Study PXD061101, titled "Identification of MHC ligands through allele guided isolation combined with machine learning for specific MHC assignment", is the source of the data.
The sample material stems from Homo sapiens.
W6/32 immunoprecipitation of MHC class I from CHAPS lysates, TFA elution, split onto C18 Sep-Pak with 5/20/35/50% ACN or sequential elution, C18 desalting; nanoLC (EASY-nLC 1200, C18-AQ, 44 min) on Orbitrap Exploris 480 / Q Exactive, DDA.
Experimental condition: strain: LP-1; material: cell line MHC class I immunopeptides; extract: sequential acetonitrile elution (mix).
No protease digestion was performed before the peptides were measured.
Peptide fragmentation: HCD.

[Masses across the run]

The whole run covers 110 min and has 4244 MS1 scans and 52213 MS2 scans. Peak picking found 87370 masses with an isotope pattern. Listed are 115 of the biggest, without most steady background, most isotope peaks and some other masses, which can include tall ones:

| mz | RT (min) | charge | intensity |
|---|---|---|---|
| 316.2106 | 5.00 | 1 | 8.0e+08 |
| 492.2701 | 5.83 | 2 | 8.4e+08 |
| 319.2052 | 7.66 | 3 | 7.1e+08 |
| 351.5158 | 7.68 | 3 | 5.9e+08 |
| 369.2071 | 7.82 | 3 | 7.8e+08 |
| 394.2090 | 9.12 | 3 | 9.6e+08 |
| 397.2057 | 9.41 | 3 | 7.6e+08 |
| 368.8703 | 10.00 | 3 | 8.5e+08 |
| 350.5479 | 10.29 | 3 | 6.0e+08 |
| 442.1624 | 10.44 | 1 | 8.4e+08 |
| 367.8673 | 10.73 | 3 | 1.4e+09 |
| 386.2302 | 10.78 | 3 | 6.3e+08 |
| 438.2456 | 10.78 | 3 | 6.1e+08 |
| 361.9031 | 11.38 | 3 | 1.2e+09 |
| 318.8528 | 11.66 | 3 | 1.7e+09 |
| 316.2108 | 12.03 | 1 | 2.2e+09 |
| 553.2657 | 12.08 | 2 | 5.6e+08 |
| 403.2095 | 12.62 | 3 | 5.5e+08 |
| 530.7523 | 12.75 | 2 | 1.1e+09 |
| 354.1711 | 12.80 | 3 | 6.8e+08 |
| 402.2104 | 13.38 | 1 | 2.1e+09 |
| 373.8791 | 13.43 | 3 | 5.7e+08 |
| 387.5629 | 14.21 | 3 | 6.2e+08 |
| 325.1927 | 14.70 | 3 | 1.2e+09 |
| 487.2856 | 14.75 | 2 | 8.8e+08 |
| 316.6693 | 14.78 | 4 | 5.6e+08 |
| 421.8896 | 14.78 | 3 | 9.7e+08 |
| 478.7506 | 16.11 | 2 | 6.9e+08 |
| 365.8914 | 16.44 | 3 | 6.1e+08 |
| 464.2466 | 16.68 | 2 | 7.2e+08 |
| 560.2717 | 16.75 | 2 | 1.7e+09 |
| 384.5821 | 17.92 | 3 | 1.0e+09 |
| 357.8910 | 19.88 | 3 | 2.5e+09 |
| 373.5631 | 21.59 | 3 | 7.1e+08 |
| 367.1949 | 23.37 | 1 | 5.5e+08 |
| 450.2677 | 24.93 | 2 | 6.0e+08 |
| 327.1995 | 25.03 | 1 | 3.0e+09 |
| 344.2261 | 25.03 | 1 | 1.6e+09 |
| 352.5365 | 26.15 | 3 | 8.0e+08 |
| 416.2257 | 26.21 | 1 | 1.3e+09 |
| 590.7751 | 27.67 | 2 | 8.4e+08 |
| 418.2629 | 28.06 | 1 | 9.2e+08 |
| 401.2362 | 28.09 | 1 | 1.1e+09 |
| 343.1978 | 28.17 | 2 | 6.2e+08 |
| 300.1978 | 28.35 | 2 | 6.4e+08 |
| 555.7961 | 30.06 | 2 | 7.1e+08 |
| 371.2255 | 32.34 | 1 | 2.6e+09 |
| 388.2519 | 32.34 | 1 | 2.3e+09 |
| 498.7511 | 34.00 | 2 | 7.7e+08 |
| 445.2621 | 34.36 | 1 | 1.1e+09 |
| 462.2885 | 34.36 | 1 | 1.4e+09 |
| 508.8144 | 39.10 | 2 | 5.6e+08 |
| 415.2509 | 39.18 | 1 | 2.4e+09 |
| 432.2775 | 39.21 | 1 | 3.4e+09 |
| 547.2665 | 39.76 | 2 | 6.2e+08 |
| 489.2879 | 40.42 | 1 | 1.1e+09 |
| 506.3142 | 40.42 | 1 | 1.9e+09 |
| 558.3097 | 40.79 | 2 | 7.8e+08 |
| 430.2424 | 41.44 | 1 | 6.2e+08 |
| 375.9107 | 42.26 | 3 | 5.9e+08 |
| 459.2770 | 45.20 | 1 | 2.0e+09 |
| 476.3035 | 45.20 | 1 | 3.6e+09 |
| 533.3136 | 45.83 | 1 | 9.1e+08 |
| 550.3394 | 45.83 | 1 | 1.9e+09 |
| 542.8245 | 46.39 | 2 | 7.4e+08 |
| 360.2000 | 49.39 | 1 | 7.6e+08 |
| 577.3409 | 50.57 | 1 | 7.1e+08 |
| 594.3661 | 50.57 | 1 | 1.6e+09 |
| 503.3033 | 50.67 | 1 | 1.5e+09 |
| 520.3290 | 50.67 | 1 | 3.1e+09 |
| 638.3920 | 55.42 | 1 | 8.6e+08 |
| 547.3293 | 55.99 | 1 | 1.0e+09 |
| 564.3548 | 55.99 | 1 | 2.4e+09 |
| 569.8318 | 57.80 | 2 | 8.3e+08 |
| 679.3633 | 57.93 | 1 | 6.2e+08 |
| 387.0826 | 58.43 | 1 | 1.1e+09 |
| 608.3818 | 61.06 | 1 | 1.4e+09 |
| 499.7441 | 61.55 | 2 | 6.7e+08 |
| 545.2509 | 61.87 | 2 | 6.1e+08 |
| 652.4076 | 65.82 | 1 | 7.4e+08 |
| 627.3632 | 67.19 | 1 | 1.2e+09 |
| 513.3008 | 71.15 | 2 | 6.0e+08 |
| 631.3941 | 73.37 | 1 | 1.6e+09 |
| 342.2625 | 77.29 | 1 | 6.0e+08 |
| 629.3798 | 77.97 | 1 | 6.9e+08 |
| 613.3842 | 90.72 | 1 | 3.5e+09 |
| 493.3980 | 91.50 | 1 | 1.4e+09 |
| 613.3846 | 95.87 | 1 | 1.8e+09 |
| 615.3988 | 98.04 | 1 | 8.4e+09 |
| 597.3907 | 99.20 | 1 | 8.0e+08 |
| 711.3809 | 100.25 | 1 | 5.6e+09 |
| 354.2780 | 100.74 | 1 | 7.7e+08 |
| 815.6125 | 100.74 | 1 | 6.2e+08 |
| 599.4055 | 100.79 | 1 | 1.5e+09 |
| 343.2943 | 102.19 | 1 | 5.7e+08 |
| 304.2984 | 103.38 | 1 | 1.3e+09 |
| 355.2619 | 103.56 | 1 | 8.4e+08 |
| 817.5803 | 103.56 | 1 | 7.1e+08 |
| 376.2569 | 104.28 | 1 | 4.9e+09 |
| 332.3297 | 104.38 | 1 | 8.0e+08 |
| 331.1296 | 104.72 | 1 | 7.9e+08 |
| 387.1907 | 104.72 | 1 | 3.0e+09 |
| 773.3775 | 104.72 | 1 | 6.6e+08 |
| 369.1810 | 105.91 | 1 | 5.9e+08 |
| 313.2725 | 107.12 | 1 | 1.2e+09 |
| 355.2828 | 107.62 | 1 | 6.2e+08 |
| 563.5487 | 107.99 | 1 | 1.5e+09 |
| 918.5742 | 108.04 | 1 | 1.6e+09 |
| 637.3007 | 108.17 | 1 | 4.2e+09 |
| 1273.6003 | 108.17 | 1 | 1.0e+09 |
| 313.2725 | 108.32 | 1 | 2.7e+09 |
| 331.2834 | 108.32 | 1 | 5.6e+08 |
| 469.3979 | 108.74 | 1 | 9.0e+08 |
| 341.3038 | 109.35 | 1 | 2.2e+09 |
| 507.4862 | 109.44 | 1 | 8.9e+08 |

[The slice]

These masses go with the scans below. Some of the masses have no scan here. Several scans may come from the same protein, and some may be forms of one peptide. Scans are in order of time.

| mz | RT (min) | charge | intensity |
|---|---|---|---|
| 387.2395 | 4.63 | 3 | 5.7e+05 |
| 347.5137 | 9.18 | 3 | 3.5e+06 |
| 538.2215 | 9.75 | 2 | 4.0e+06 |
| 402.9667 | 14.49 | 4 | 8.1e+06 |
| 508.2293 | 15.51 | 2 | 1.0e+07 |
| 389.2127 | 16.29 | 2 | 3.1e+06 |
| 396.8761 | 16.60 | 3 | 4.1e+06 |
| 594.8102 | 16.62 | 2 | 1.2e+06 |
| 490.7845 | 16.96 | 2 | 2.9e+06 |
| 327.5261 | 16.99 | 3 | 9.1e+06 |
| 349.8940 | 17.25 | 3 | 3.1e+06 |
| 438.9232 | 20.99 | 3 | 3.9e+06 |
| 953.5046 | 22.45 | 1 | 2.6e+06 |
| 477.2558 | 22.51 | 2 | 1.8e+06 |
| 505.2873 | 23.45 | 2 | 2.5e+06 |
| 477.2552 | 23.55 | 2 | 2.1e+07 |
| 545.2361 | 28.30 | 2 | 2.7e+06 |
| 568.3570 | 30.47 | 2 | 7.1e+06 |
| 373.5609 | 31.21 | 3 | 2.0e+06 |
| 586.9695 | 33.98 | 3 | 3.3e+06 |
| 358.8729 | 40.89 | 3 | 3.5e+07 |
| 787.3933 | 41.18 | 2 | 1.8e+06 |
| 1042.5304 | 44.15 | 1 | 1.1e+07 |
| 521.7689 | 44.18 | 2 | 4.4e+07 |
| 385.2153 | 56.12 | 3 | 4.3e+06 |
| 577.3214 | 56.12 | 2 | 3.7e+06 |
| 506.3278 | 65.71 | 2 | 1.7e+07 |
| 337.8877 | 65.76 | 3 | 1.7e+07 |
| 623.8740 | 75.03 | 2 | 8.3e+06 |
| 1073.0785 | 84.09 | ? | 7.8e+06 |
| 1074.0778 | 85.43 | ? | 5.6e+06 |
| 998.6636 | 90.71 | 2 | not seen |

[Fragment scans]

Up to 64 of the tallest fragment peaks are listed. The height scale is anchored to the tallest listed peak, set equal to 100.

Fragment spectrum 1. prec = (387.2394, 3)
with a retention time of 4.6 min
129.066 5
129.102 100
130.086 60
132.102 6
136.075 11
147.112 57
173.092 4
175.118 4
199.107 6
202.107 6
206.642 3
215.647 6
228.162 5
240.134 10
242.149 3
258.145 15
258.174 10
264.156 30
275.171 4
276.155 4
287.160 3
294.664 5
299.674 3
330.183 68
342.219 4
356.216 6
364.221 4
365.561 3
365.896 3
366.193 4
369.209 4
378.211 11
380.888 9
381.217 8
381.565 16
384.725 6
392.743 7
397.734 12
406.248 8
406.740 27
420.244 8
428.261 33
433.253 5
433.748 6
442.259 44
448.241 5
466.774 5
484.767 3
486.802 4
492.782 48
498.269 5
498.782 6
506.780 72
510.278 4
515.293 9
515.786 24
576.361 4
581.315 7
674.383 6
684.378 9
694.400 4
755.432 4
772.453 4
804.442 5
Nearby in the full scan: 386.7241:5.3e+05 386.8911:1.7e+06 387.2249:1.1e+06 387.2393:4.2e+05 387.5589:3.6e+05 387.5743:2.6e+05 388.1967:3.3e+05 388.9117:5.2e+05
Ions assigned: 147.112 = y1+ | 275.171 = y2+ | 804.442 = y7+ | 466.774 = y8++ | 772.453 = b7+ | 129.102 = y1-H2O+ | 130.086 = y1-NH3+ | 258.145 = y2-NH3+ | 755.432 = b7-NH3+ | 381.565 = precursor-NH3+++
Proposed sequence: KVKSESLIQK, probability 90%
Protein: Tyrosine-protein phosphatase non-receptor type 13 (PTPN13, Q12923)

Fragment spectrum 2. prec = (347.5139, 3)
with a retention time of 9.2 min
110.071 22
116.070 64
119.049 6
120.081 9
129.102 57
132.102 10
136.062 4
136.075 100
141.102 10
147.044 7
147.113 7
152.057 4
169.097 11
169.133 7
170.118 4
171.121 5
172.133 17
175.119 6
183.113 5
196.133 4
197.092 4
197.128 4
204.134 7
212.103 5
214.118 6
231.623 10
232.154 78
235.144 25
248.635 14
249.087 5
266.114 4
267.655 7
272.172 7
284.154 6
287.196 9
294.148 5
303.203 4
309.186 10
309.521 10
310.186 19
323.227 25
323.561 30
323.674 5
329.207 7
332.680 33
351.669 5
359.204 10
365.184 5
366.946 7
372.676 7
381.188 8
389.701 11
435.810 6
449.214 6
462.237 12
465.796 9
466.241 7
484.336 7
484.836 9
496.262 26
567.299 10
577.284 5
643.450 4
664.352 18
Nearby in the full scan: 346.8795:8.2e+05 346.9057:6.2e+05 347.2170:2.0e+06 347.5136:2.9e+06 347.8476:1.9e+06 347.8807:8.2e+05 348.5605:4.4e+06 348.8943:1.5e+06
Ions assigned: 175.119 = y1+ | 272.172 = y2+ | 359.204 = y3+ | 496.262 = y4+ | 248.635 = y4++ | 567.299 = y5+ | 284.154 = y5++ | 664.352 = y6+ | 332.680 = y6++ | 389.701 = y7++ | 323.674 = y6-H2O++ | 381.188 = y7-NH3++ | 235.144 = a2+ | 110.071 = imm. H | 136.075 = imm. Y
Proposed sequence: YVNPAHSPR, probability 99%
Protein: PR domain zinc finger protein 1 (PRDM1, O75626)

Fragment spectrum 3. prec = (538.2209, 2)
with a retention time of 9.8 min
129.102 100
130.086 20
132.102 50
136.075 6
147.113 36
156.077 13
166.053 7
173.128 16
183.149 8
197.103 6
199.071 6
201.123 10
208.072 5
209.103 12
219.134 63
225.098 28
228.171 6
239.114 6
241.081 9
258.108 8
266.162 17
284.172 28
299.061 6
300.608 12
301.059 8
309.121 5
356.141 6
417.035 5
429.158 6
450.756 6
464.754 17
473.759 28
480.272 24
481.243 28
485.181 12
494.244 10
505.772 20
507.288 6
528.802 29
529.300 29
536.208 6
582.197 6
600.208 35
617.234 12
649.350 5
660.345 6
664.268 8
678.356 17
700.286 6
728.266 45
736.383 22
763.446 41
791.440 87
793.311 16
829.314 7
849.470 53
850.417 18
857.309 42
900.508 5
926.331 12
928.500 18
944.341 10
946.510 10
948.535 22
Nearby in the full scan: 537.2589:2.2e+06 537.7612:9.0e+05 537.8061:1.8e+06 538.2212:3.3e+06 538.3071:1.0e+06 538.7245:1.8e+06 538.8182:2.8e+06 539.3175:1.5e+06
Ions assigned: 132.102 = y1+ | 219.134 = y2+ | 209.103 = b2+ | 356.141 = b3+ | 485.181 = b4+ | 600.208 = b5+ | 300.608 = b5++ | 728.266 = b6+ | 857.309 = b7+ | 429.158 = b7++ | 944.341 = b8+ | 201.123 = y2-H2O+ | 536.208 = b5-CH4SO+ | 582.197 = b5-H2O+ | 664.268 = b6-CH4SO+ | 793.311 = b7-CH4SO+ | 926.331 = b8-H2O+ | 829.314 = a7+
Proposed sequence: HAM(ox)EDQESL, probability 99%
Protein: Protein phosphatase Slingshot homolog 2 (SSH2, Q76I76)
Looks chimeric with: KVISSNTSLK (2+, m/z 538.82): 147.113 = y1+ | 228.171 = b2+ | 649.350 = y6+ | 736.383 = y7+ | 849.470 = y8+ | 948.535 = y9+

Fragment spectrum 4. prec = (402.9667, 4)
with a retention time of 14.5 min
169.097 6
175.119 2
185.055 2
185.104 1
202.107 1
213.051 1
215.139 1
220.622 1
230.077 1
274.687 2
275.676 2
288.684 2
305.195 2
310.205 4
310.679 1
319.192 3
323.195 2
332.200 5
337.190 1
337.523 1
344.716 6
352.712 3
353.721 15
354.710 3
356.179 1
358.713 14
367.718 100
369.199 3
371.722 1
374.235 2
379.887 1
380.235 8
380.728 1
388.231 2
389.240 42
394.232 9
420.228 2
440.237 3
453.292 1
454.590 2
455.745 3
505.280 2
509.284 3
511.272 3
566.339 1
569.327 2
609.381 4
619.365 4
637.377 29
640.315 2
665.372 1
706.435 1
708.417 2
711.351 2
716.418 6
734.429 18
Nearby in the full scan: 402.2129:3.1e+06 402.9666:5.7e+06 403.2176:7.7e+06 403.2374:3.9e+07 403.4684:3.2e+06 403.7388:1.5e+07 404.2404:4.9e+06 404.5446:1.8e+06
Ions assigned: 175.119 = y1+ | 369.199 = y3+ | 185.104 = y3++ | 440.237 = y4+ | 220.622 = y4++ | 511.272 = y5+ | 640.315 = y6+ | 711.351 = y7+ | 356.179 = y7++ | 420.228 = y8++ | 455.745 = y9++ | 505.280 = y10++ | 337.190 = y10+++ | 569.327 = y11++ | 379.887 = y11+++ | 230.077 = b2+ | 213.051 = b2-NH3+ | 337.523 = y10+++ M+1
Proposed sequence: DNEIKVAKAEAAGHR, probability 90%
Protein: Tumor necrosis factor receptor superfamily member 10B (TNFRSF10B, O14763)

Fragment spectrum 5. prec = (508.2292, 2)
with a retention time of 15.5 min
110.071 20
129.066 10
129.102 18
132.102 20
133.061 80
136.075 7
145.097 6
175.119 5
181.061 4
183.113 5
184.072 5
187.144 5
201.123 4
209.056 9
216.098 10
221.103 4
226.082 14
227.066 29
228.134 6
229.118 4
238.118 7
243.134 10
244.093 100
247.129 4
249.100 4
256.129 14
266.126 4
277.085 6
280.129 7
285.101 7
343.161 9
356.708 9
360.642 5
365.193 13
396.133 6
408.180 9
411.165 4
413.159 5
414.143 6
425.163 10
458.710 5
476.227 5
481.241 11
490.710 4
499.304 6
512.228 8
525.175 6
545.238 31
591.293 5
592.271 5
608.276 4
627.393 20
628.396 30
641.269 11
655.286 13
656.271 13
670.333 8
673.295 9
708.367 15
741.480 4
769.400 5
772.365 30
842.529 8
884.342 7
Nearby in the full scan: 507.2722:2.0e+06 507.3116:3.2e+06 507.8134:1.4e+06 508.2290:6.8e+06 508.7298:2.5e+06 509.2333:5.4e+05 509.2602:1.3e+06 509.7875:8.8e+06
Ions assigned: 132.102 = y1+ | 408.180 = y3+ | 545.238 = y4+ | 673.295 = y5+ | 772.365 = y6+ | 244.093 = b2+ | 343.161 = b3+ | 608.276 = b5+ | 243.134 = y2-H2O+ | 481.241 = y4-CH4SO+ | 655.286 = y5-H2O+ | 656.271 = y5-NH3+ | 708.367 = y6-CH4SO+ | 226.082 = b2-H2O+ | 227.066 = b2-NH3+ | 216.098 = a2+ | 476.227 = precursor-CH4SO++ | 228.134 = int. QV | 266.126 = int. QH | 277.085 = int. M(ox)E | 285.101 = int. HM(ox) | 365.193 = int. VQH | 396.133 = int. HM(ox)E-H2O | 413.159 = int. QHM(ox) | 414.143 = int. HM(ox)E | 512.228 = int. VQHM(ox) | 110.071 = imm. H
Proposed sequence: DQVQHM(ox)EL, probability 99%
Protein: Tryptophan--tRNA ligase, mitochondrial (WARS2, Q9UGM6)

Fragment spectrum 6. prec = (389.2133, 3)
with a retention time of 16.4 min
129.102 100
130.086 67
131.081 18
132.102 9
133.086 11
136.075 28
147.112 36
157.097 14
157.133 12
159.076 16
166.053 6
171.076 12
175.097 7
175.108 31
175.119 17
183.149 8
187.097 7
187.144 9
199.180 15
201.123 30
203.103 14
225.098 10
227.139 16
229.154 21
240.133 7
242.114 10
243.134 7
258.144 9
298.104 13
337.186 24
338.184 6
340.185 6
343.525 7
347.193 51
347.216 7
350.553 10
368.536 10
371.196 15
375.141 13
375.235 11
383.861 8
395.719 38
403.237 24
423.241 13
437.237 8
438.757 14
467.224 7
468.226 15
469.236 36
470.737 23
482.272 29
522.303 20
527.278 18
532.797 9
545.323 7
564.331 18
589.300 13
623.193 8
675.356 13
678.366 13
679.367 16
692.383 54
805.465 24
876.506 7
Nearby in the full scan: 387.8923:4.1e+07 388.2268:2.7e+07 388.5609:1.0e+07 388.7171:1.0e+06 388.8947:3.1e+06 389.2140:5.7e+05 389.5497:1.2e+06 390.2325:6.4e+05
Ions assigned: 147.112 = y1+ | 564.331 = y4+ | 692.383 = y5+ | 805.465 = y6+ | 403.237 = y6++ | 876.506 = y7+ | 438.757 = y7++ | 482.272 = y8++ | 532.797 = y9++ | 203.103 = b2+ | 129.102 = y1-H2O+ | 130.086 = y1-NH3+ | 675.356 = y5-NH3+ | 338.184 = y5-NH3++ | 175.108 = a2+
Proposed sequence: TTSAIQNRFK, probability 90%
Protein: ATP-citrate synthase (ACLY, P53396)

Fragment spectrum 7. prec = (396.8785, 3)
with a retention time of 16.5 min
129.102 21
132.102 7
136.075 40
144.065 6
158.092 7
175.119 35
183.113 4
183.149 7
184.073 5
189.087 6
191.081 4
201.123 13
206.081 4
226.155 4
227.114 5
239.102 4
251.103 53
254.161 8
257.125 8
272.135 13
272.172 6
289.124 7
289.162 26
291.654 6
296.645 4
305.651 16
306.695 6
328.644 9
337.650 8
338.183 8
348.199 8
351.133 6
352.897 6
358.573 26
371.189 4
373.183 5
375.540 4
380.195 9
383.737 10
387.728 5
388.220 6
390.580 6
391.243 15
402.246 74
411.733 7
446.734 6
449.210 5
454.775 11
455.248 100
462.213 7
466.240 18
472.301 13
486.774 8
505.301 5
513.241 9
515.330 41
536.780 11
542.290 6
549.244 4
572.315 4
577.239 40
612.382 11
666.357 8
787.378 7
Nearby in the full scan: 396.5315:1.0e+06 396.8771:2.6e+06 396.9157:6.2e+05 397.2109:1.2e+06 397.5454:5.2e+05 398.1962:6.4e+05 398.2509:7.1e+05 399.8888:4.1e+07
Ions assigned: 175.119 = y1+ | 289.162 = y2+ | 402.246 = y3+ | 515.330 = y4+ | 612.382 = y5+ | 306.695 = y5++ | 486.774 = y8++ | 373.183 = b3+ | 577.239 = b5+ | 289.124 = b5++ | 337.650 = b6++ | 787.378 = b7+ | 158.092 = y1-NH3+ | 272.135 = y2-NH3+ | 454.775 = y8-CH4SO++ | 513.241 = b5-CH4SO+ | 328.644 = b6-H2O++ | 189.087 = a2+ | 549.244 = a5+ | 462.213 = int. TRM(ox)G
Proposed sequence: DTRM(ox)GPLINR, probability 90%
Protein: 4-trimethylaminobutyraldehyde dehydrogenase (ALDH9A1, P49189)

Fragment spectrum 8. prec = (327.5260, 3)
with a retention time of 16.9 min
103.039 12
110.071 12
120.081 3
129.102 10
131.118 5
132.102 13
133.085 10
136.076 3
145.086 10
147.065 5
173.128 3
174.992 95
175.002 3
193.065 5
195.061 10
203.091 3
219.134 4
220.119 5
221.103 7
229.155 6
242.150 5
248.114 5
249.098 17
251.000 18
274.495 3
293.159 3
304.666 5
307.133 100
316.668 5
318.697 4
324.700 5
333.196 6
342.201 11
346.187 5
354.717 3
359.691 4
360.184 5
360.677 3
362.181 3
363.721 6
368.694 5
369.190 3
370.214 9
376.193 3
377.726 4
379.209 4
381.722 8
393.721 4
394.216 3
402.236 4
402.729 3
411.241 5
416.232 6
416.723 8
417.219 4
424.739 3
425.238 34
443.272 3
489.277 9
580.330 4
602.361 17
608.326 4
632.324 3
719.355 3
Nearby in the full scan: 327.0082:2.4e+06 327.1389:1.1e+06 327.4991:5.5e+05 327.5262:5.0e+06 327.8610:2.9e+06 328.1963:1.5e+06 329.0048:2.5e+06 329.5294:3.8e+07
Ions assigned: 132.102 = y1+ | 219.134 = y2+ | 489.277 = y4+ | 602.361 = y5+ | 370.214 = y6++ | 242.150 = b2+ | 379.209 = b3+ | 324.700 = b5++ | 381.722 = b6++ | 425.238 = b7++ | 362.181 = b3-NH3+ | 416.232 = b7-H2O++ | 416.723 = b7-NH3++ | 110.071 = imm. H
Proposed sequence: LQHIRNSL, probability 99%
Protein: Eukaryotic translation initiation factor 6 (EIF6, P56537)

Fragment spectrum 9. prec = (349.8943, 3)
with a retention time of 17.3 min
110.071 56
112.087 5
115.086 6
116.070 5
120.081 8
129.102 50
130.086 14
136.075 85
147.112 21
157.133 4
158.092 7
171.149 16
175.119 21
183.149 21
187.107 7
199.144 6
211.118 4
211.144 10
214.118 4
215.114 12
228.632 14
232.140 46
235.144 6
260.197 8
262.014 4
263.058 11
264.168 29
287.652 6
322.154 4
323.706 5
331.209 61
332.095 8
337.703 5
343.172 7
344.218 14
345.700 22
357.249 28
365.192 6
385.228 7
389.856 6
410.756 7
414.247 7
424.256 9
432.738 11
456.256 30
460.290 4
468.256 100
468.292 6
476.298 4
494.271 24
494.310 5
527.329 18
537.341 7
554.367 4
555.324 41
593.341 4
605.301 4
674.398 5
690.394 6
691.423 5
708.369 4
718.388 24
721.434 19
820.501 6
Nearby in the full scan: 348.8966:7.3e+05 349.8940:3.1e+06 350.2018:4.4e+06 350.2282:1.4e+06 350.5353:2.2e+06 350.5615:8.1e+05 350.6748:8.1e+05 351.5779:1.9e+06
Ions assigned: 147.112 = y1+ | 260.197 = y2+ | 357.249 = y3+ | 494.310 = y4+ | 721.434 = y6+ | 820.501 = y7+ | 410.756 = y7++ | 460.290 = y8++ | 554.367 = b5+ | 691.423 = b6+ | 129.102 = y1-H2O+ | 130.086 = y1-NH3+ | 476.298 = y4-H2O+ | 211.144 = b2-NH3+ | 424.256 = b4-NH3+ | 537.341 = b5-NH3+ | 674.398 = b6-NH3+ | 337.703 = b6-NH3++ | 344.218 = precursor-NH3+++ | 365.192 = int. NLH | 110.071 = imm. H
Proposed sequence: KVVNLHPLK, probability 99%
Protein: General transcription factor 3C polypeptide 1 (GTF3C1, Q12789)
Looks chimeric with: LARDVYVGR (3+, m/z 350.20): 175.119 = y1+ | 232.140 = y2+ | 331.209 = y3+ | 456.256 = b4+ | 494.271 = y4+ | 555.324 = b5+ | 593.341 = y5+ | 708.369 = y6+ | 718.388 = b6+

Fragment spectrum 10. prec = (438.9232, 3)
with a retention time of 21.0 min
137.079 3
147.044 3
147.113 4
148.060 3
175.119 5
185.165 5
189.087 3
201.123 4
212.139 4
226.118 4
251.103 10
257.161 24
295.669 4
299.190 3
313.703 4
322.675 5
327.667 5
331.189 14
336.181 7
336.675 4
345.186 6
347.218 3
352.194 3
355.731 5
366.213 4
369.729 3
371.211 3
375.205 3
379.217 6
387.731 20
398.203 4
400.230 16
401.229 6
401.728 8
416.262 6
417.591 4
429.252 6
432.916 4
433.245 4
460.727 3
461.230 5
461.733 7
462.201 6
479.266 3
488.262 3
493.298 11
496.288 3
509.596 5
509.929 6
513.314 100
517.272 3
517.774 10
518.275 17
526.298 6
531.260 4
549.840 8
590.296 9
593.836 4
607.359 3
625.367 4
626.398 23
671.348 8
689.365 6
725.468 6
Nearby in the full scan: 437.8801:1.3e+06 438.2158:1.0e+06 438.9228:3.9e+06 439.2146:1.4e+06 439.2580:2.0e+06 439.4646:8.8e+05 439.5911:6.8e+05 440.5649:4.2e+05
Ions assigned: 416.262 = y3+ | 513.314 = y4+ | 257.161 = y4++ | 626.398 = y5+ | 313.703 = y5++ | 725.468 = y6+ | 593.836 = y10++ | 462.201 = b4+ | 590.296 = b5+ | 689.365 = b6+ | 345.186 = b6++ | 401.728 = b7++ | 496.288 = y4-NH3+ | 212.139 = b2-CH4SO+ | 398.203 = b4-CH4SO+ | 526.298 = b5-CH4SO+ | 625.367 = b6-CH4SO+ | 671.348 = b6-H2O+ | 336.181 = b6-H2O++ | 336.675 = b6-NH3++ | 417.591 = precursor-CH4SO+++ | 432.916 = precursor-H2O+++ | 433.245 = precursor-NH3+++ | 226.118 = int. PQ
Proposed sequence: KM(ox)ADKVLPQRI, probability 99%
Protein: SWI/SNF-related matrix-associated actin-dependent regulator of chromatin subfamily D member 2 (SMARCD2, Q92925)

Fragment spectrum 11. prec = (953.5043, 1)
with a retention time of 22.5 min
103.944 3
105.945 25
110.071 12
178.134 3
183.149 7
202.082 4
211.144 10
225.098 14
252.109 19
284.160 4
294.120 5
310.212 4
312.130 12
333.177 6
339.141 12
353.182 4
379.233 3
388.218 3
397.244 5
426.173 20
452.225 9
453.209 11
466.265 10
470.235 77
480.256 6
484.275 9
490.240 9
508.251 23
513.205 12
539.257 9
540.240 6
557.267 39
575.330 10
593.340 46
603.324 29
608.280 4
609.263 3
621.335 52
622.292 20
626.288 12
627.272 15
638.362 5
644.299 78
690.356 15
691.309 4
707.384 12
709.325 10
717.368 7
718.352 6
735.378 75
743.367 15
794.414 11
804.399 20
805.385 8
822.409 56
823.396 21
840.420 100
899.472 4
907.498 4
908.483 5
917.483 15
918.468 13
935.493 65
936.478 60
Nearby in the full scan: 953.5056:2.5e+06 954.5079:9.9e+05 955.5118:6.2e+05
Ions assigned: 333.177 = y3+ | 470.235 = y4+ | 557.267 = y5+ | 644.299 = y6+ | 743.367 = y7+ | 840.420 = y8+ | 211.144 = b2+ | 310.212 = b3+ | 397.244 = b4+ | 484.275 = b5+ | 621.335 = b6+ | 735.378 = b7+ | 822.409 = b8+ | 452.225 = y4-H2O+ | 453.209 = y4-NH3+ | 539.257 = y5-H2O+ | 540.240 = y5-NH3+ | 626.288 = y6-H2O+ | 627.272 = y6-NH3+ | 823.396 = y8-NH3+ | 379.233 = b4-H2O+ | 466.265 = b5-H2O+ | 603.324 = b6-H2O+ | 717.368 = b7-H2O+ | 718.352 = b7-NH3+ | 804.399 = b8-H2O+ | 805.385 = b8-NH3+ | 183.149 = a2+ | 593.340 = a6+ | 707.384 = a7+ | 794.414 = a8+ | 935.493 = precursor-H2O+ | 936.478 = precursor-NH3+ | 202.082 = int. NS | 225.098 = int. SH | 252.109 = int. HN | 284.160 = int. PVS | 294.120 = int. SSH-H2O | 312.130 = int. SSH | 339.141 = int. SHN | 426.173 = int. SSHN | 508.251 = int. PVSSH | 622.292 = int. PVSSHN | 110.071 = imm. H
Proposed sequence: IPVSSHNSL, probability 99%
Protein: Myocyte-specific enhancer factor 2C (MEF2C, Q06413)

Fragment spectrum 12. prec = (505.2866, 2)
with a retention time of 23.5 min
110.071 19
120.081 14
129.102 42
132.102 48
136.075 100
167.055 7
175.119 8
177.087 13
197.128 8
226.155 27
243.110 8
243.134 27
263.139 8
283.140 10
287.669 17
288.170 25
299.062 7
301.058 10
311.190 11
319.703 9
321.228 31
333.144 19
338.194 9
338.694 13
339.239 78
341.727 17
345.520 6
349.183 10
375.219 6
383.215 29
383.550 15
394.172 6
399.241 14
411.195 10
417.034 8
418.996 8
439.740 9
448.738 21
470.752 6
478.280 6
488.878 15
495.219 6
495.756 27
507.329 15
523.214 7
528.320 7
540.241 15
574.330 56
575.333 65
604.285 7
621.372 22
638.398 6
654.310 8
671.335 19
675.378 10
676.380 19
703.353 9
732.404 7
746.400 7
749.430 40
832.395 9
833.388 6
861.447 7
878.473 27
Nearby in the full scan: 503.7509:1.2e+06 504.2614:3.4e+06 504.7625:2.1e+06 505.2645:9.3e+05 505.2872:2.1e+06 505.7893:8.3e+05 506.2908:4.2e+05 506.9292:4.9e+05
Ions assigned: 132.102 = y1+ | 671.335 = y6+ | 226.155 = b2+ | 339.239 = b3+ | 507.329 = b5+ | 621.372 = b6+ | 311.190 = b6++ | 749.430 = b7+ | 375.219 = b7++ | 878.473 = b8+ | 439.740 = b8++ | 243.134 = y2-H2O+ | 654.310 = y6-NH3+ | 321.228 = b3-H2O+ | 732.404 = b7-NH3+ | 861.447 = b8-NH3+ | 283.140 = int. PAN | 540.241 = int. PANQE
Proposed sequence: KPIPANQEL, probability 99%
Protein: PR domain zinc finger protein 1 (PRDM1, O75626)

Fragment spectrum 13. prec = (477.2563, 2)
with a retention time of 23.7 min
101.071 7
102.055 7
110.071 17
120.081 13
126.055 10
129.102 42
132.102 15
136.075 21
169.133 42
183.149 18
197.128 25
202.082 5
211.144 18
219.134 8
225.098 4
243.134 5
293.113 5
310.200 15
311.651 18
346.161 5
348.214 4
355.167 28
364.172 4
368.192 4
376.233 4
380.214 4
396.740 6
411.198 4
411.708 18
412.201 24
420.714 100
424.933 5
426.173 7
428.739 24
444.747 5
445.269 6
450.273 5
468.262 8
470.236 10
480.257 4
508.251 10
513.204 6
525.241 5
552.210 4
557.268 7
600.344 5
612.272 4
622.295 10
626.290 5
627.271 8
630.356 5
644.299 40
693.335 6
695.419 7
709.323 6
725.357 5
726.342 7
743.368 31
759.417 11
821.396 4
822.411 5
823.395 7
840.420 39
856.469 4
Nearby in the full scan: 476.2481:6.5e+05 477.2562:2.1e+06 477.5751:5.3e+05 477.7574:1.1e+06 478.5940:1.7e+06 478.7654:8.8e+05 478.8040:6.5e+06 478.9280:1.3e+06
The same neutral mass as scan 11, in a different charge state. Recurring here: that scan's b2+, b8+, y4+, y5+, y6+, y7+ and y8+.
Ions assigned: 132.102 = y1+ | 219.134 = y2+ | 470.236 = y4+ | 557.268 = y5+ | 644.299 = y6+ | 743.368 = y7+ | 840.420 = y8+ | 420.714 = y8++ | 211.144 = b2+ | 368.192 = b7++ | 822.411 = b8+ | 411.708 = b8++ | 626.290 = y6-H2O+ | 627.271 = y6-NH3+ | 725.357 = y7-H2O+ | 726.342 = y7-NH3+ | 823.395 = y8-NH3+ | 412.201 = y8-NH3++ | 183.149 = a2+ | 169.133 = int. PV-CO | 197.128 = int. PV | 202.082 = int. NS | 225.098 = int. SH | 411.198 = int. VSSH | 426.173 = int. SSHN | 508.251 = int. PVSSH | 622.295 = int. PVSSHN | 110.071 = imm. H
Proposed sequence: IPVSSHNSL, probability 99%
Protein: Myocyte-specific enhancer factor 2C (MEF2C, Q06413)

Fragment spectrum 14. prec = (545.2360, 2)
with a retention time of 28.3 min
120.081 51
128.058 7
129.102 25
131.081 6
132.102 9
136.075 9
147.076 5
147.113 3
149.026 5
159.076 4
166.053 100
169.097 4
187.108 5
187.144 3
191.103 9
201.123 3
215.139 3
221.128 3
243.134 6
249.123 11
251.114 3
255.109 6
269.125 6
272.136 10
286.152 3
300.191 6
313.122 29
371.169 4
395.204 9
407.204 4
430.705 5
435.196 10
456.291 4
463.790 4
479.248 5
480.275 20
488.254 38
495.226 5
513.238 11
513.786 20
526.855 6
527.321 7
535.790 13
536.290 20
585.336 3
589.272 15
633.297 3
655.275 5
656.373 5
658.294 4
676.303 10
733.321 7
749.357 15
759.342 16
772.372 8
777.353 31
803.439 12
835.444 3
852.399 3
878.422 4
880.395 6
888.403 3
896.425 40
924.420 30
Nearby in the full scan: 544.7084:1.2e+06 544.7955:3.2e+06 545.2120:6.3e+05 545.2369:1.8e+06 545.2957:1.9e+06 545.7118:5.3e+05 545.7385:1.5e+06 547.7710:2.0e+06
Ions assigned: 166.053 = y1+ | 313.122 = y2+ | 655.275 = y6+ | 272.136 = b2+ | 435.196 = b3+ | 589.272 = b5+ | 676.303 = b6+ | 777.353 = b7+ | 924.420 = b8+ | 249.123 = y2-CH4SO+ | 255.109 = b2-NH3+ | 658.294 = b6-H2O+ | 759.342 = b7-H2O+ | 407.204 = a3+ | 749.357 = a7+ | 896.425 = a8+ | 513.238 = precursor-CH4SO++ | 120.081 = imm. F | 136.075 = imm. Y
Proposed sequence: DRYPGSTFM(ox), probability 99%
Protein: ATP-citrate synthase (ACLY, P53396)

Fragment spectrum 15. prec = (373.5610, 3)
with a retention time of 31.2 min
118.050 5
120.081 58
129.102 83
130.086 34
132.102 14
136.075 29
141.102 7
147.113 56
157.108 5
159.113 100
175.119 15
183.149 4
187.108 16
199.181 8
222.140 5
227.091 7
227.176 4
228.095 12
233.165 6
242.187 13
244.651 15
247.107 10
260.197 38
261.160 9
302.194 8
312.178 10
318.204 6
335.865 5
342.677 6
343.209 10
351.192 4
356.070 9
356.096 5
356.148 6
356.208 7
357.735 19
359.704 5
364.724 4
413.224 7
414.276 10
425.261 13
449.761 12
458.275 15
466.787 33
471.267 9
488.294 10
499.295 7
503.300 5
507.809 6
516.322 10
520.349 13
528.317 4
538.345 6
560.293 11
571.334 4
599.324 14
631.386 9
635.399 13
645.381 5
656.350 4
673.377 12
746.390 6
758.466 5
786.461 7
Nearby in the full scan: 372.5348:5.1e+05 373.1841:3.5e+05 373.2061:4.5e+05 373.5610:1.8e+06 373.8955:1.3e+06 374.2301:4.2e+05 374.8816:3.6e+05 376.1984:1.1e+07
Ions assigned: 147.113 = y1+ | 260.197 = y2+ | 520.349 = y4+ | 466.787 = y7++ | 516.322 = y8++ | 187.108 = b2+ | 343.209 = b3+ | 471.267 = b4+ | 599.324 = b5+ | 746.390 = b6+ | 129.102 = y1-H2O+ | 130.086 = y1-NH3+ | 242.187 = y2-H2O+ | 631.386 = y5-NH3+ | 458.275 = y7-NH3++ | 507.809 = y8-NH3++ | 159.113 = a2+ | 571.334 = a5+ | 199.181 = int. LL-CO | 227.176 = int. LL | 233.165 = int. FL-CO | 261.160 = int. FL | 413.224 = int. RQQ | 560.293 = int. RQQF | 120.081 = imm. F
Proposed sequence: SVRQQFLLK, probability 99%
Protein: Rab3 GTPase-activating protein non-catalytic subunit (RAB3GAP2, Q9H2M9)

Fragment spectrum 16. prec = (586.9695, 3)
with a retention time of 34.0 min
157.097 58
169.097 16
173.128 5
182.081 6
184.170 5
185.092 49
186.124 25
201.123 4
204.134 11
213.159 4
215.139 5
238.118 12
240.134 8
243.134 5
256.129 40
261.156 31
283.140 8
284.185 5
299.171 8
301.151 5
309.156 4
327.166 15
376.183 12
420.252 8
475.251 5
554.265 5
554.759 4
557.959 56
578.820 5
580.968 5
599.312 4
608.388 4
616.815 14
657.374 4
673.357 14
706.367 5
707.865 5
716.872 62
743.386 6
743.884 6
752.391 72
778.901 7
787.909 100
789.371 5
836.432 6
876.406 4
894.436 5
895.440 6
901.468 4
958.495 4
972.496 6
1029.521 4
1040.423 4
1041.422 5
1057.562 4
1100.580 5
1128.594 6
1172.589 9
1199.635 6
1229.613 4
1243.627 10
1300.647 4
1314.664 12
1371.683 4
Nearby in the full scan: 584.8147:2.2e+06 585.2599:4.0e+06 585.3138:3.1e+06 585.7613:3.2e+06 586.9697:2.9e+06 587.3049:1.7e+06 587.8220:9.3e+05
Ions assigned: 204.134 = y2+ | 261.156 = y3+ | 376.183 = y4+ | 475.251 = y5+ | 789.371 = y8+ | 876.406 = y9+ | 616.815 = y12++ | 673.357 = y13++ | 716.872 = y14++ | 752.391 = y15++ | 787.909 = y16++ | 836.432 = y17++ | 557.959 = y17+++ | 185.092 = b2+ | 256.129 = b3+ | 327.166 = b4+ | 186.124 = y2-H2O+ | 707.865 = y14-H2O++ | 743.386 = y15-H2O++ | 743.884 = y15-NH3++ | 778.901 = y16-H2O++ | 238.118 = b3-H2O+ | 309.156 = b4-H2O+ | 157.097 = a2+ | 299.171 = a4+ | 580.968 = precursor-H2O+++ | 169.097 = int. PA | 173.128 = int. SI-CO | 201.123 = int. SI | 240.134 = int. PAA | 301.151 = int. DGK
Proposed sequence: SPAASISRLSGEQVDGKG, probability 99%
Protein: Frizzled-6 (FZD6, O60353)

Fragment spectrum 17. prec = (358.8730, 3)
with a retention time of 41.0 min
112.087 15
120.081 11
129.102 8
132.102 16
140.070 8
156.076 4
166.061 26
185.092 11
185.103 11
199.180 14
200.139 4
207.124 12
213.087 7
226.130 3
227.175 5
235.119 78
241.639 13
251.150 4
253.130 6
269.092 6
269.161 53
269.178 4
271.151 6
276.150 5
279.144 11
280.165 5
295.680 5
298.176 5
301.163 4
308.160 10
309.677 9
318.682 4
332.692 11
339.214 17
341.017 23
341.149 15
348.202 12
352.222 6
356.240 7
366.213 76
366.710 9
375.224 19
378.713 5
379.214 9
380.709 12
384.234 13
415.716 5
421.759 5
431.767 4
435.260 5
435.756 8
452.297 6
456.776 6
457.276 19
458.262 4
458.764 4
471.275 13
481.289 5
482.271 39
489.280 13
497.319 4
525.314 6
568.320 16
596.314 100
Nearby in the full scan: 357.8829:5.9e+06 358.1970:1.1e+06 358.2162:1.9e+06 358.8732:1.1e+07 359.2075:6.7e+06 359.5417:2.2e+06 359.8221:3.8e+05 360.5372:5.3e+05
Ions assigned: 132.102 = y1+ | 269.161 = y2+ | 366.213 = y3+ | 375.224 = y6++ | 431.767 = y7++ | 213.087 = b2+ | 482.271 = b4+ | 241.639 = b4++ | 251.150 = y2-H2O+ | 348.202 = y3-H2O+ | 366.710 = y6-NH3++ | 308.160 = b3-H2O+ | 185.092 = a2+ | 298.176 = a3+ | 384.234 = int. RVQ | 481.289 = int. RVQP | 497.319 = int. LRVQ | 112.087 = imm. R-NH3
Proposed sequence: DPLRVQPHL, probability 99%
Protein: Dynein axonemal heavy chain 3 (DNAH3, Q8TD57) (or a close relative)

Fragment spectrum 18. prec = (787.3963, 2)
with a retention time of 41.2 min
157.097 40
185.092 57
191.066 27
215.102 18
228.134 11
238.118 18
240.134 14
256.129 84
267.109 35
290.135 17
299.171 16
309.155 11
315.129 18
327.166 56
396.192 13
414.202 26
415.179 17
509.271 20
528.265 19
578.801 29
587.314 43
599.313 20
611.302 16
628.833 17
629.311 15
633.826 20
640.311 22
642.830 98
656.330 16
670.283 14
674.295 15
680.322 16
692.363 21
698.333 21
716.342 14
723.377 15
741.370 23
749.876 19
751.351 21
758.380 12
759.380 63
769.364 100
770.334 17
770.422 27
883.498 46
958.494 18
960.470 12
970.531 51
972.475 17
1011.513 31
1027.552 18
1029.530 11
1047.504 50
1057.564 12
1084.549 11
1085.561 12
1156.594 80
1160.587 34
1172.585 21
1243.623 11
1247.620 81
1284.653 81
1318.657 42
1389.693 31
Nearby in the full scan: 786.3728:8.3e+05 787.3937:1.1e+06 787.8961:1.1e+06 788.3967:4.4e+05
Relative to scan 16, the neutral mass is about 185.11 Da lighter. Shared peaks include that scan's b2+, b3+ and b4+. Shifted by that mass: scan 16's y5+ to 290.135 (y3+ here).
Ions assigned: 191.066 = y2+ | 290.135 = y3+ | 960.470 = y9+ | 1047.504 = y10+ | 1160.587 = y11+ | 1247.620 = y12+ | 1318.657 = y13+ | 1389.693 = y14+ | 185.092 = b2+ | 256.129 = b3+ | 327.166 = b4+ | 414.202 = b5+ | 770.422 = b8+ | 883.498 = b9+ | 970.531 = b10+ | 1027.552 = b11+ | 1156.594 = b12+ | 578.801 = b12++ | 1284.653 = b13+ | 642.830 = b13++ | 692.363 = b14++ | 749.876 = b15++ | 238.118 = b3-H2O+ | 309.155 = b4-H2O+ | 396.192 = b5-H2O+ | 509.271 = b6-H2O+ | 633.826 = b13-H2O++ | 741.370 = b15-NH3++ | 157.097 = a2+ | 228.134 = a3+ | 299.171 = a4+ | 215.102 = int. VD | 240.134 = int. PAA | 315.129 = int. GEQ
Proposed sequence: SPAASISRLSGEQVDG, probability 99%
Protein: Frizzled-6 (FZD6, O60353)

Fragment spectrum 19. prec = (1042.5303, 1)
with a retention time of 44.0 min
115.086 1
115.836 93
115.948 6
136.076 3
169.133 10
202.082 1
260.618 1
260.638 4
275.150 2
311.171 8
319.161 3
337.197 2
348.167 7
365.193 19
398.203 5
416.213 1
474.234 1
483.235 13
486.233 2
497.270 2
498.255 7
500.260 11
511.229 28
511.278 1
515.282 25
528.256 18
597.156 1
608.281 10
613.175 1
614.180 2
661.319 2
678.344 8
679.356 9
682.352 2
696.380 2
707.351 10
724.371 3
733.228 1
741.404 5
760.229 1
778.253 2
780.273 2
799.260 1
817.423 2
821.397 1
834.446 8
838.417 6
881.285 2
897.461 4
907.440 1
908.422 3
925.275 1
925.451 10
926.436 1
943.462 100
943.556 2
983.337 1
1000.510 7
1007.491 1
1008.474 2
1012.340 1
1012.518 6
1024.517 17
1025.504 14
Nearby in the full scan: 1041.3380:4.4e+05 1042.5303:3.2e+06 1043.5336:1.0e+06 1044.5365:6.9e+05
Ions assigned: 319.161 = y3+ | 515.282 = y5+ | 678.344 = y6+ | 834.446 = y7+ | 365.193 = b3+ | 528.256 = b4+ | 724.371 = b6+ | 838.417 = b7+ | 925.451 = b8+ | 497.270 = y5-H2O+ | 498.255 = y5-NH3+ | 661.319 = y6-NH3+ | 817.423 = y7-NH3+ | 511.229 = b4-NH3+ | 608.281 = b5-NH3+ | 707.351 = b6-NH3+ | 821.397 = b7-NH3+ | 907.440 = b8-H2O+ | 908.422 = b8-NH3+ | 337.197 = a3+ | 500.260 = a4+ | 696.380 = a6+ | 897.461 = a8+ | 1024.517 = precursor-H2O+ | 1025.504 = precursor-NH3+ | 311.171 = int. PVN | 398.203 = int. PVNS | 474.234 = int. YPVN | 136.076 = imm. Y
Proposed sequence: (pyro)-QPRYPVNSV, probability 99%
Protein: T-complex protein 1 subunit alpha (TCP1, P17987)

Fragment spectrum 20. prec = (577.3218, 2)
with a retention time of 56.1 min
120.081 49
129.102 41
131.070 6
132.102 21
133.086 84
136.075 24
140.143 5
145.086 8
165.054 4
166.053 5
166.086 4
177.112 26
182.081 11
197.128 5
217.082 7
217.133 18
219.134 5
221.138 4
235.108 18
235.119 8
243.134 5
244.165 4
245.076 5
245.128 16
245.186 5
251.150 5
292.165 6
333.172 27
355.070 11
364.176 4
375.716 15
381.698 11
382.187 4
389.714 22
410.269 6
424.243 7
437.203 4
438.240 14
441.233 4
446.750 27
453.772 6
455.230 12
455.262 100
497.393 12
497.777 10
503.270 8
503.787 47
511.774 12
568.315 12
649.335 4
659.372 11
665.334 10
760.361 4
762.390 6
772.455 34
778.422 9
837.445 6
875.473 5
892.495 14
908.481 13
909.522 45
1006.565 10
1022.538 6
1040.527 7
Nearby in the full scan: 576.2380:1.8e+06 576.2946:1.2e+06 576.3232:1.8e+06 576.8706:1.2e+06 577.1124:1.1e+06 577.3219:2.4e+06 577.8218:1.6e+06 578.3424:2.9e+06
Ions assigned: 132.102 = y1+ | 245.186 = y2+ | 503.270 = y4+ | 659.372 = y5+ | 772.455 = y6+ | 909.522 = y7+ | 455.262 = y7++ | 1006.565 = y8+ | 503.787 = y8++ | 245.128 = b2+ | 382.187 = b3+ | 455.230 = b7++ | 1022.538 = b8+ | 511.774 = b8++ | 892.495 = y7-NH3+ | 446.750 = y7-NH3++ | 364.176 = b3-H2O+ | 217.133 = a2+ | 568.315 = precursor-H2O++ | 235.119 = int. PH | 243.134 = int. EI | 251.150 = int. HL | 762.390 = int. PHLREE | 120.081 = imm. F
Proposed sequence: FPHLREEIL, probability 99%
Protein: Rab3 GTPase-activating protein non-catalytic subunit (RAB3GAP2, Q9H2M9)

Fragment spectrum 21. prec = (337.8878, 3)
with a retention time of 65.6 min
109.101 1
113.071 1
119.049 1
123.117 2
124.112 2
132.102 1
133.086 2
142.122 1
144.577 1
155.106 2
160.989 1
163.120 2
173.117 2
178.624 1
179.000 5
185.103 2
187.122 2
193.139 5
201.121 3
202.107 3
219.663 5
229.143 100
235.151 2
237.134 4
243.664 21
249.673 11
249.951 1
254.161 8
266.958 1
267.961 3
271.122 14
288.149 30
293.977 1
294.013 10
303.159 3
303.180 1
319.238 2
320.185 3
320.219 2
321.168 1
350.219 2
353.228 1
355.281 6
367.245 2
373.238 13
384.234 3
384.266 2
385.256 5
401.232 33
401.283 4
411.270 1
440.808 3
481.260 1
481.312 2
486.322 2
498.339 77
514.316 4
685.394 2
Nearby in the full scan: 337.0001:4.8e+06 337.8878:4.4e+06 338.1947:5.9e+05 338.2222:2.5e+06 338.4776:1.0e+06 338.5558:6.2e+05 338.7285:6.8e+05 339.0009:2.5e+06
Ions assigned: 132.102 = y1+ | 401.283 = y3+ | 498.339 = y4+ | 249.673 = y4++ | 440.808 = y7++ | 288.149 = b2+ | 144.577 = b2++ | 401.232 = b3+ | 201.121 = b3++ | 514.316 = b4+ | 481.312 = y4-NH3+ | 271.122 = b2-NH3+ | 373.238 = a3+ | 486.322 = a4+ | 254.161 = int. PR | 367.245 = int. LPR
Proposed sequence: MRLLPRLL, probability 98%
Protein: Translocon-associated protein subunit alpha (SSR1, P43307)

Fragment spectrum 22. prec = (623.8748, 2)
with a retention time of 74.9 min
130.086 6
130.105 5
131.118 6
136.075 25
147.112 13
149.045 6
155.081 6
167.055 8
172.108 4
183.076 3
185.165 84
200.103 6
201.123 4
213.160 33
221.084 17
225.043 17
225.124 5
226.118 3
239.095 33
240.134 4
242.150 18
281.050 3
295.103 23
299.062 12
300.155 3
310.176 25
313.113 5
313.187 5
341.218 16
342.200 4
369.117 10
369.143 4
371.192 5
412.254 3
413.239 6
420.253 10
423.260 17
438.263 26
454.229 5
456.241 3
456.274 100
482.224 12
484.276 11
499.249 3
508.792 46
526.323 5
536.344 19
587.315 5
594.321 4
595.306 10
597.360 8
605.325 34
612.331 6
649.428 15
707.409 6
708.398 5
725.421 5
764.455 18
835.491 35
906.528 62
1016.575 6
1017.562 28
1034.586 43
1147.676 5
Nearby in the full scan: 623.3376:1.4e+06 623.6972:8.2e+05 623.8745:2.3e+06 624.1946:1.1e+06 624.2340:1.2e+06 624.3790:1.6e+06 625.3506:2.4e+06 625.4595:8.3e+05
Ions assigned: 147.112 = y1+ | 310.176 = y2+ | 423.260 = y3+ | 536.344 = y4+ | 649.428 = y5+ | 764.455 = y6+ | 835.491 = y7+ | 906.528 = y8+ | 1034.586 = y9+ | 1147.676 = y10+ | 213.160 = b2+ | 341.218 = b3+ | 412.254 = b4+ | 130.086 = y1-NH3+ | 1016.575 = y9-H2O+ | 1017.562 = y9-NH3+ | 508.792 = y9-H2O++ | 185.165 = a2+ | 172.108 = int. QA-CO | 200.103 = int. QA | 242.150 = int. LQ | 300.155 = int. ADI | 313.187 = int. LQA | 342.200 = int. DIL | 371.192 = int. AADI | 413.239 = int. ADIL | 136.075 = imm. Y
Proposed sequence: VLQAADILLYK, probability 99%
Protein: Tryptophan--tRNA ligase, mitochondrial (WARS2, Q9UGM6)

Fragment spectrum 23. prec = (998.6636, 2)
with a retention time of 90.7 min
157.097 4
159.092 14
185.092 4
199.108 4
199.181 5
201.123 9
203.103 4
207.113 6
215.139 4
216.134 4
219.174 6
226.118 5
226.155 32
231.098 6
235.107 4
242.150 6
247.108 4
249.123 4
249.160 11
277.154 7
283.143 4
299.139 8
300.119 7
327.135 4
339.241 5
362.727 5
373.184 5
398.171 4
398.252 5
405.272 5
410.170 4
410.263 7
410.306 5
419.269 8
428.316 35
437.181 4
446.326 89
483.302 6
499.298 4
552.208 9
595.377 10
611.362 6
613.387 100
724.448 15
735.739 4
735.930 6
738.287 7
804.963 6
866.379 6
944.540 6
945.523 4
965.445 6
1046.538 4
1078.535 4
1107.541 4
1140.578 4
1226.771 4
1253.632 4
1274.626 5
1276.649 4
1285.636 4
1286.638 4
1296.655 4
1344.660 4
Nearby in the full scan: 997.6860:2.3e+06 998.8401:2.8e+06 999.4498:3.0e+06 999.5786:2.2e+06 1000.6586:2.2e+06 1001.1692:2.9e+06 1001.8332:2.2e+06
Ions assigned: nothing assigned
Proposed sequence: none found

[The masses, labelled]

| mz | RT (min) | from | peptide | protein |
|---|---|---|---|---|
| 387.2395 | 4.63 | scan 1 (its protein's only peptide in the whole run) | KVKSESLIQK | PTPN13 (rests on one peptide) |
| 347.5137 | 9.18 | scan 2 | YVNPAHSPR | PRDM1 |
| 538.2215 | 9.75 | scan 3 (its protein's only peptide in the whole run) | HAM(ox)EDQESL | SSH2 (rests on one peptide) |
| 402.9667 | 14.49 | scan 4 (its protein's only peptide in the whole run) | DNEIKVAKAEAAGHR | TNFRSF10B (rests on one peptide) |
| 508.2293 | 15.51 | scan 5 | DQVQHM(ox)EL | WARS2 |
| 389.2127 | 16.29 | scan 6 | TTSAIQNRFK | ACLY |
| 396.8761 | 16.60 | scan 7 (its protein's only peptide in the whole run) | DTRM(ox)GPLINR | ALDH9A1 (rests on one peptide) |
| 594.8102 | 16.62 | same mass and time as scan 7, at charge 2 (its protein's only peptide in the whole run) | DTRM(ox)GPLINR | ALDH9A1 (rests on one peptide) |
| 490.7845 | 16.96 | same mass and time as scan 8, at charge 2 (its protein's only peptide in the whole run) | LQHIRNSL | EIF6 (rests on one peptide) |
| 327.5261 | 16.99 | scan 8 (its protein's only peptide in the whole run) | LQHIRNSL | EIF6 (rests on one peptide) |
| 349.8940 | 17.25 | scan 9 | KVVNLHPLK | GTF3C1 |
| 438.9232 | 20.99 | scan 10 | KM(ox)ADKVLPQRI | SMARCD2 |
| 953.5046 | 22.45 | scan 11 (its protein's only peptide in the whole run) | IPVSSHNSL | MEF2C (rests on one peptide) |
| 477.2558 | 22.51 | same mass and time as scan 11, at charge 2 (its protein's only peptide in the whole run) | IPVSSHNSL | MEF2C (rests on one peptide) |
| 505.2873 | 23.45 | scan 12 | KPIPANQEL | PRDM1 |
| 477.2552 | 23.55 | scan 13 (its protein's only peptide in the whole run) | IPVSSHNSL | MEF2C (rests on one peptide) |
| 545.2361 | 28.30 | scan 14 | DRYPGSTFM(ox) | ACLY |
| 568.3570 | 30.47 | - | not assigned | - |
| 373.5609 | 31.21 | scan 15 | SVRQQFLLK | RAB3GAP2 |
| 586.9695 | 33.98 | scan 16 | SPAASISRLSGEQVDGKG | FZD6 |
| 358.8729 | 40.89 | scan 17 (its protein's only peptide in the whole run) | DPLRVQPHL | DNAH3 (or a close relative) (rests on one peptide) |
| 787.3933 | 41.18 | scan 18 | SPAASISRLSGEQVDG | FZD6 |
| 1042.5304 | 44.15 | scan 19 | (pyro)-QPRYPVNSV | TCP1 |
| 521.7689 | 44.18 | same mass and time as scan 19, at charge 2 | (pyro)-QPRYPVNSV | TCP1 |
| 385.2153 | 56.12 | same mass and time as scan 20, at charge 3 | FPHLREEIL | RAB3GAP2 |
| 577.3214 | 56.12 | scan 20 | FPHLREEIL | RAB3GAP2 |
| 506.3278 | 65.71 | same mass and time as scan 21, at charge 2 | MRLLPRLL | SSR1 |
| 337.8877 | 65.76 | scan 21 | MRLLPRLL | SSR1 |
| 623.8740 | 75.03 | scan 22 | VLQAADILLYK | WARS2 |
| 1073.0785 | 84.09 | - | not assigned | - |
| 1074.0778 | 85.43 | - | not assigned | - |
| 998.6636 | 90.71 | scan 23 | not assigned | - |

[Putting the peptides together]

- Scans 2 and 12: 2 peptides of PR domain zinc finger protein 1 (PRDM1, O75626). These scans cover residues 161-169 and 188-196 of its 825 residues.
- Scans 5 and 22: 2 peptides of Tryptophan--tRNA ligase, mitochondrial (WARS2, Q9UGM6). These scans cover residues 162-172 and 181-188 of its 360 residues.
- Scans 6 and 14: 2 peptides of ATP-citrate synthase (ACLY, P53396). These scans cover residues 21-30 and 690-698 of its 1101 residues.
- Scans 15 and 20: 2 peptides of Rab3 GTPase-activating protein non-catalytic subunit (RAB3GAP2, Q9H2M9). These scans cover residues 22-30 and 1211-1219 of its 1393 residues.
- Scans 16 and 18: 2 peptides of Frizzled-6 (FZD6, O60353). These scans cover residues 620-637 of its 706 residues.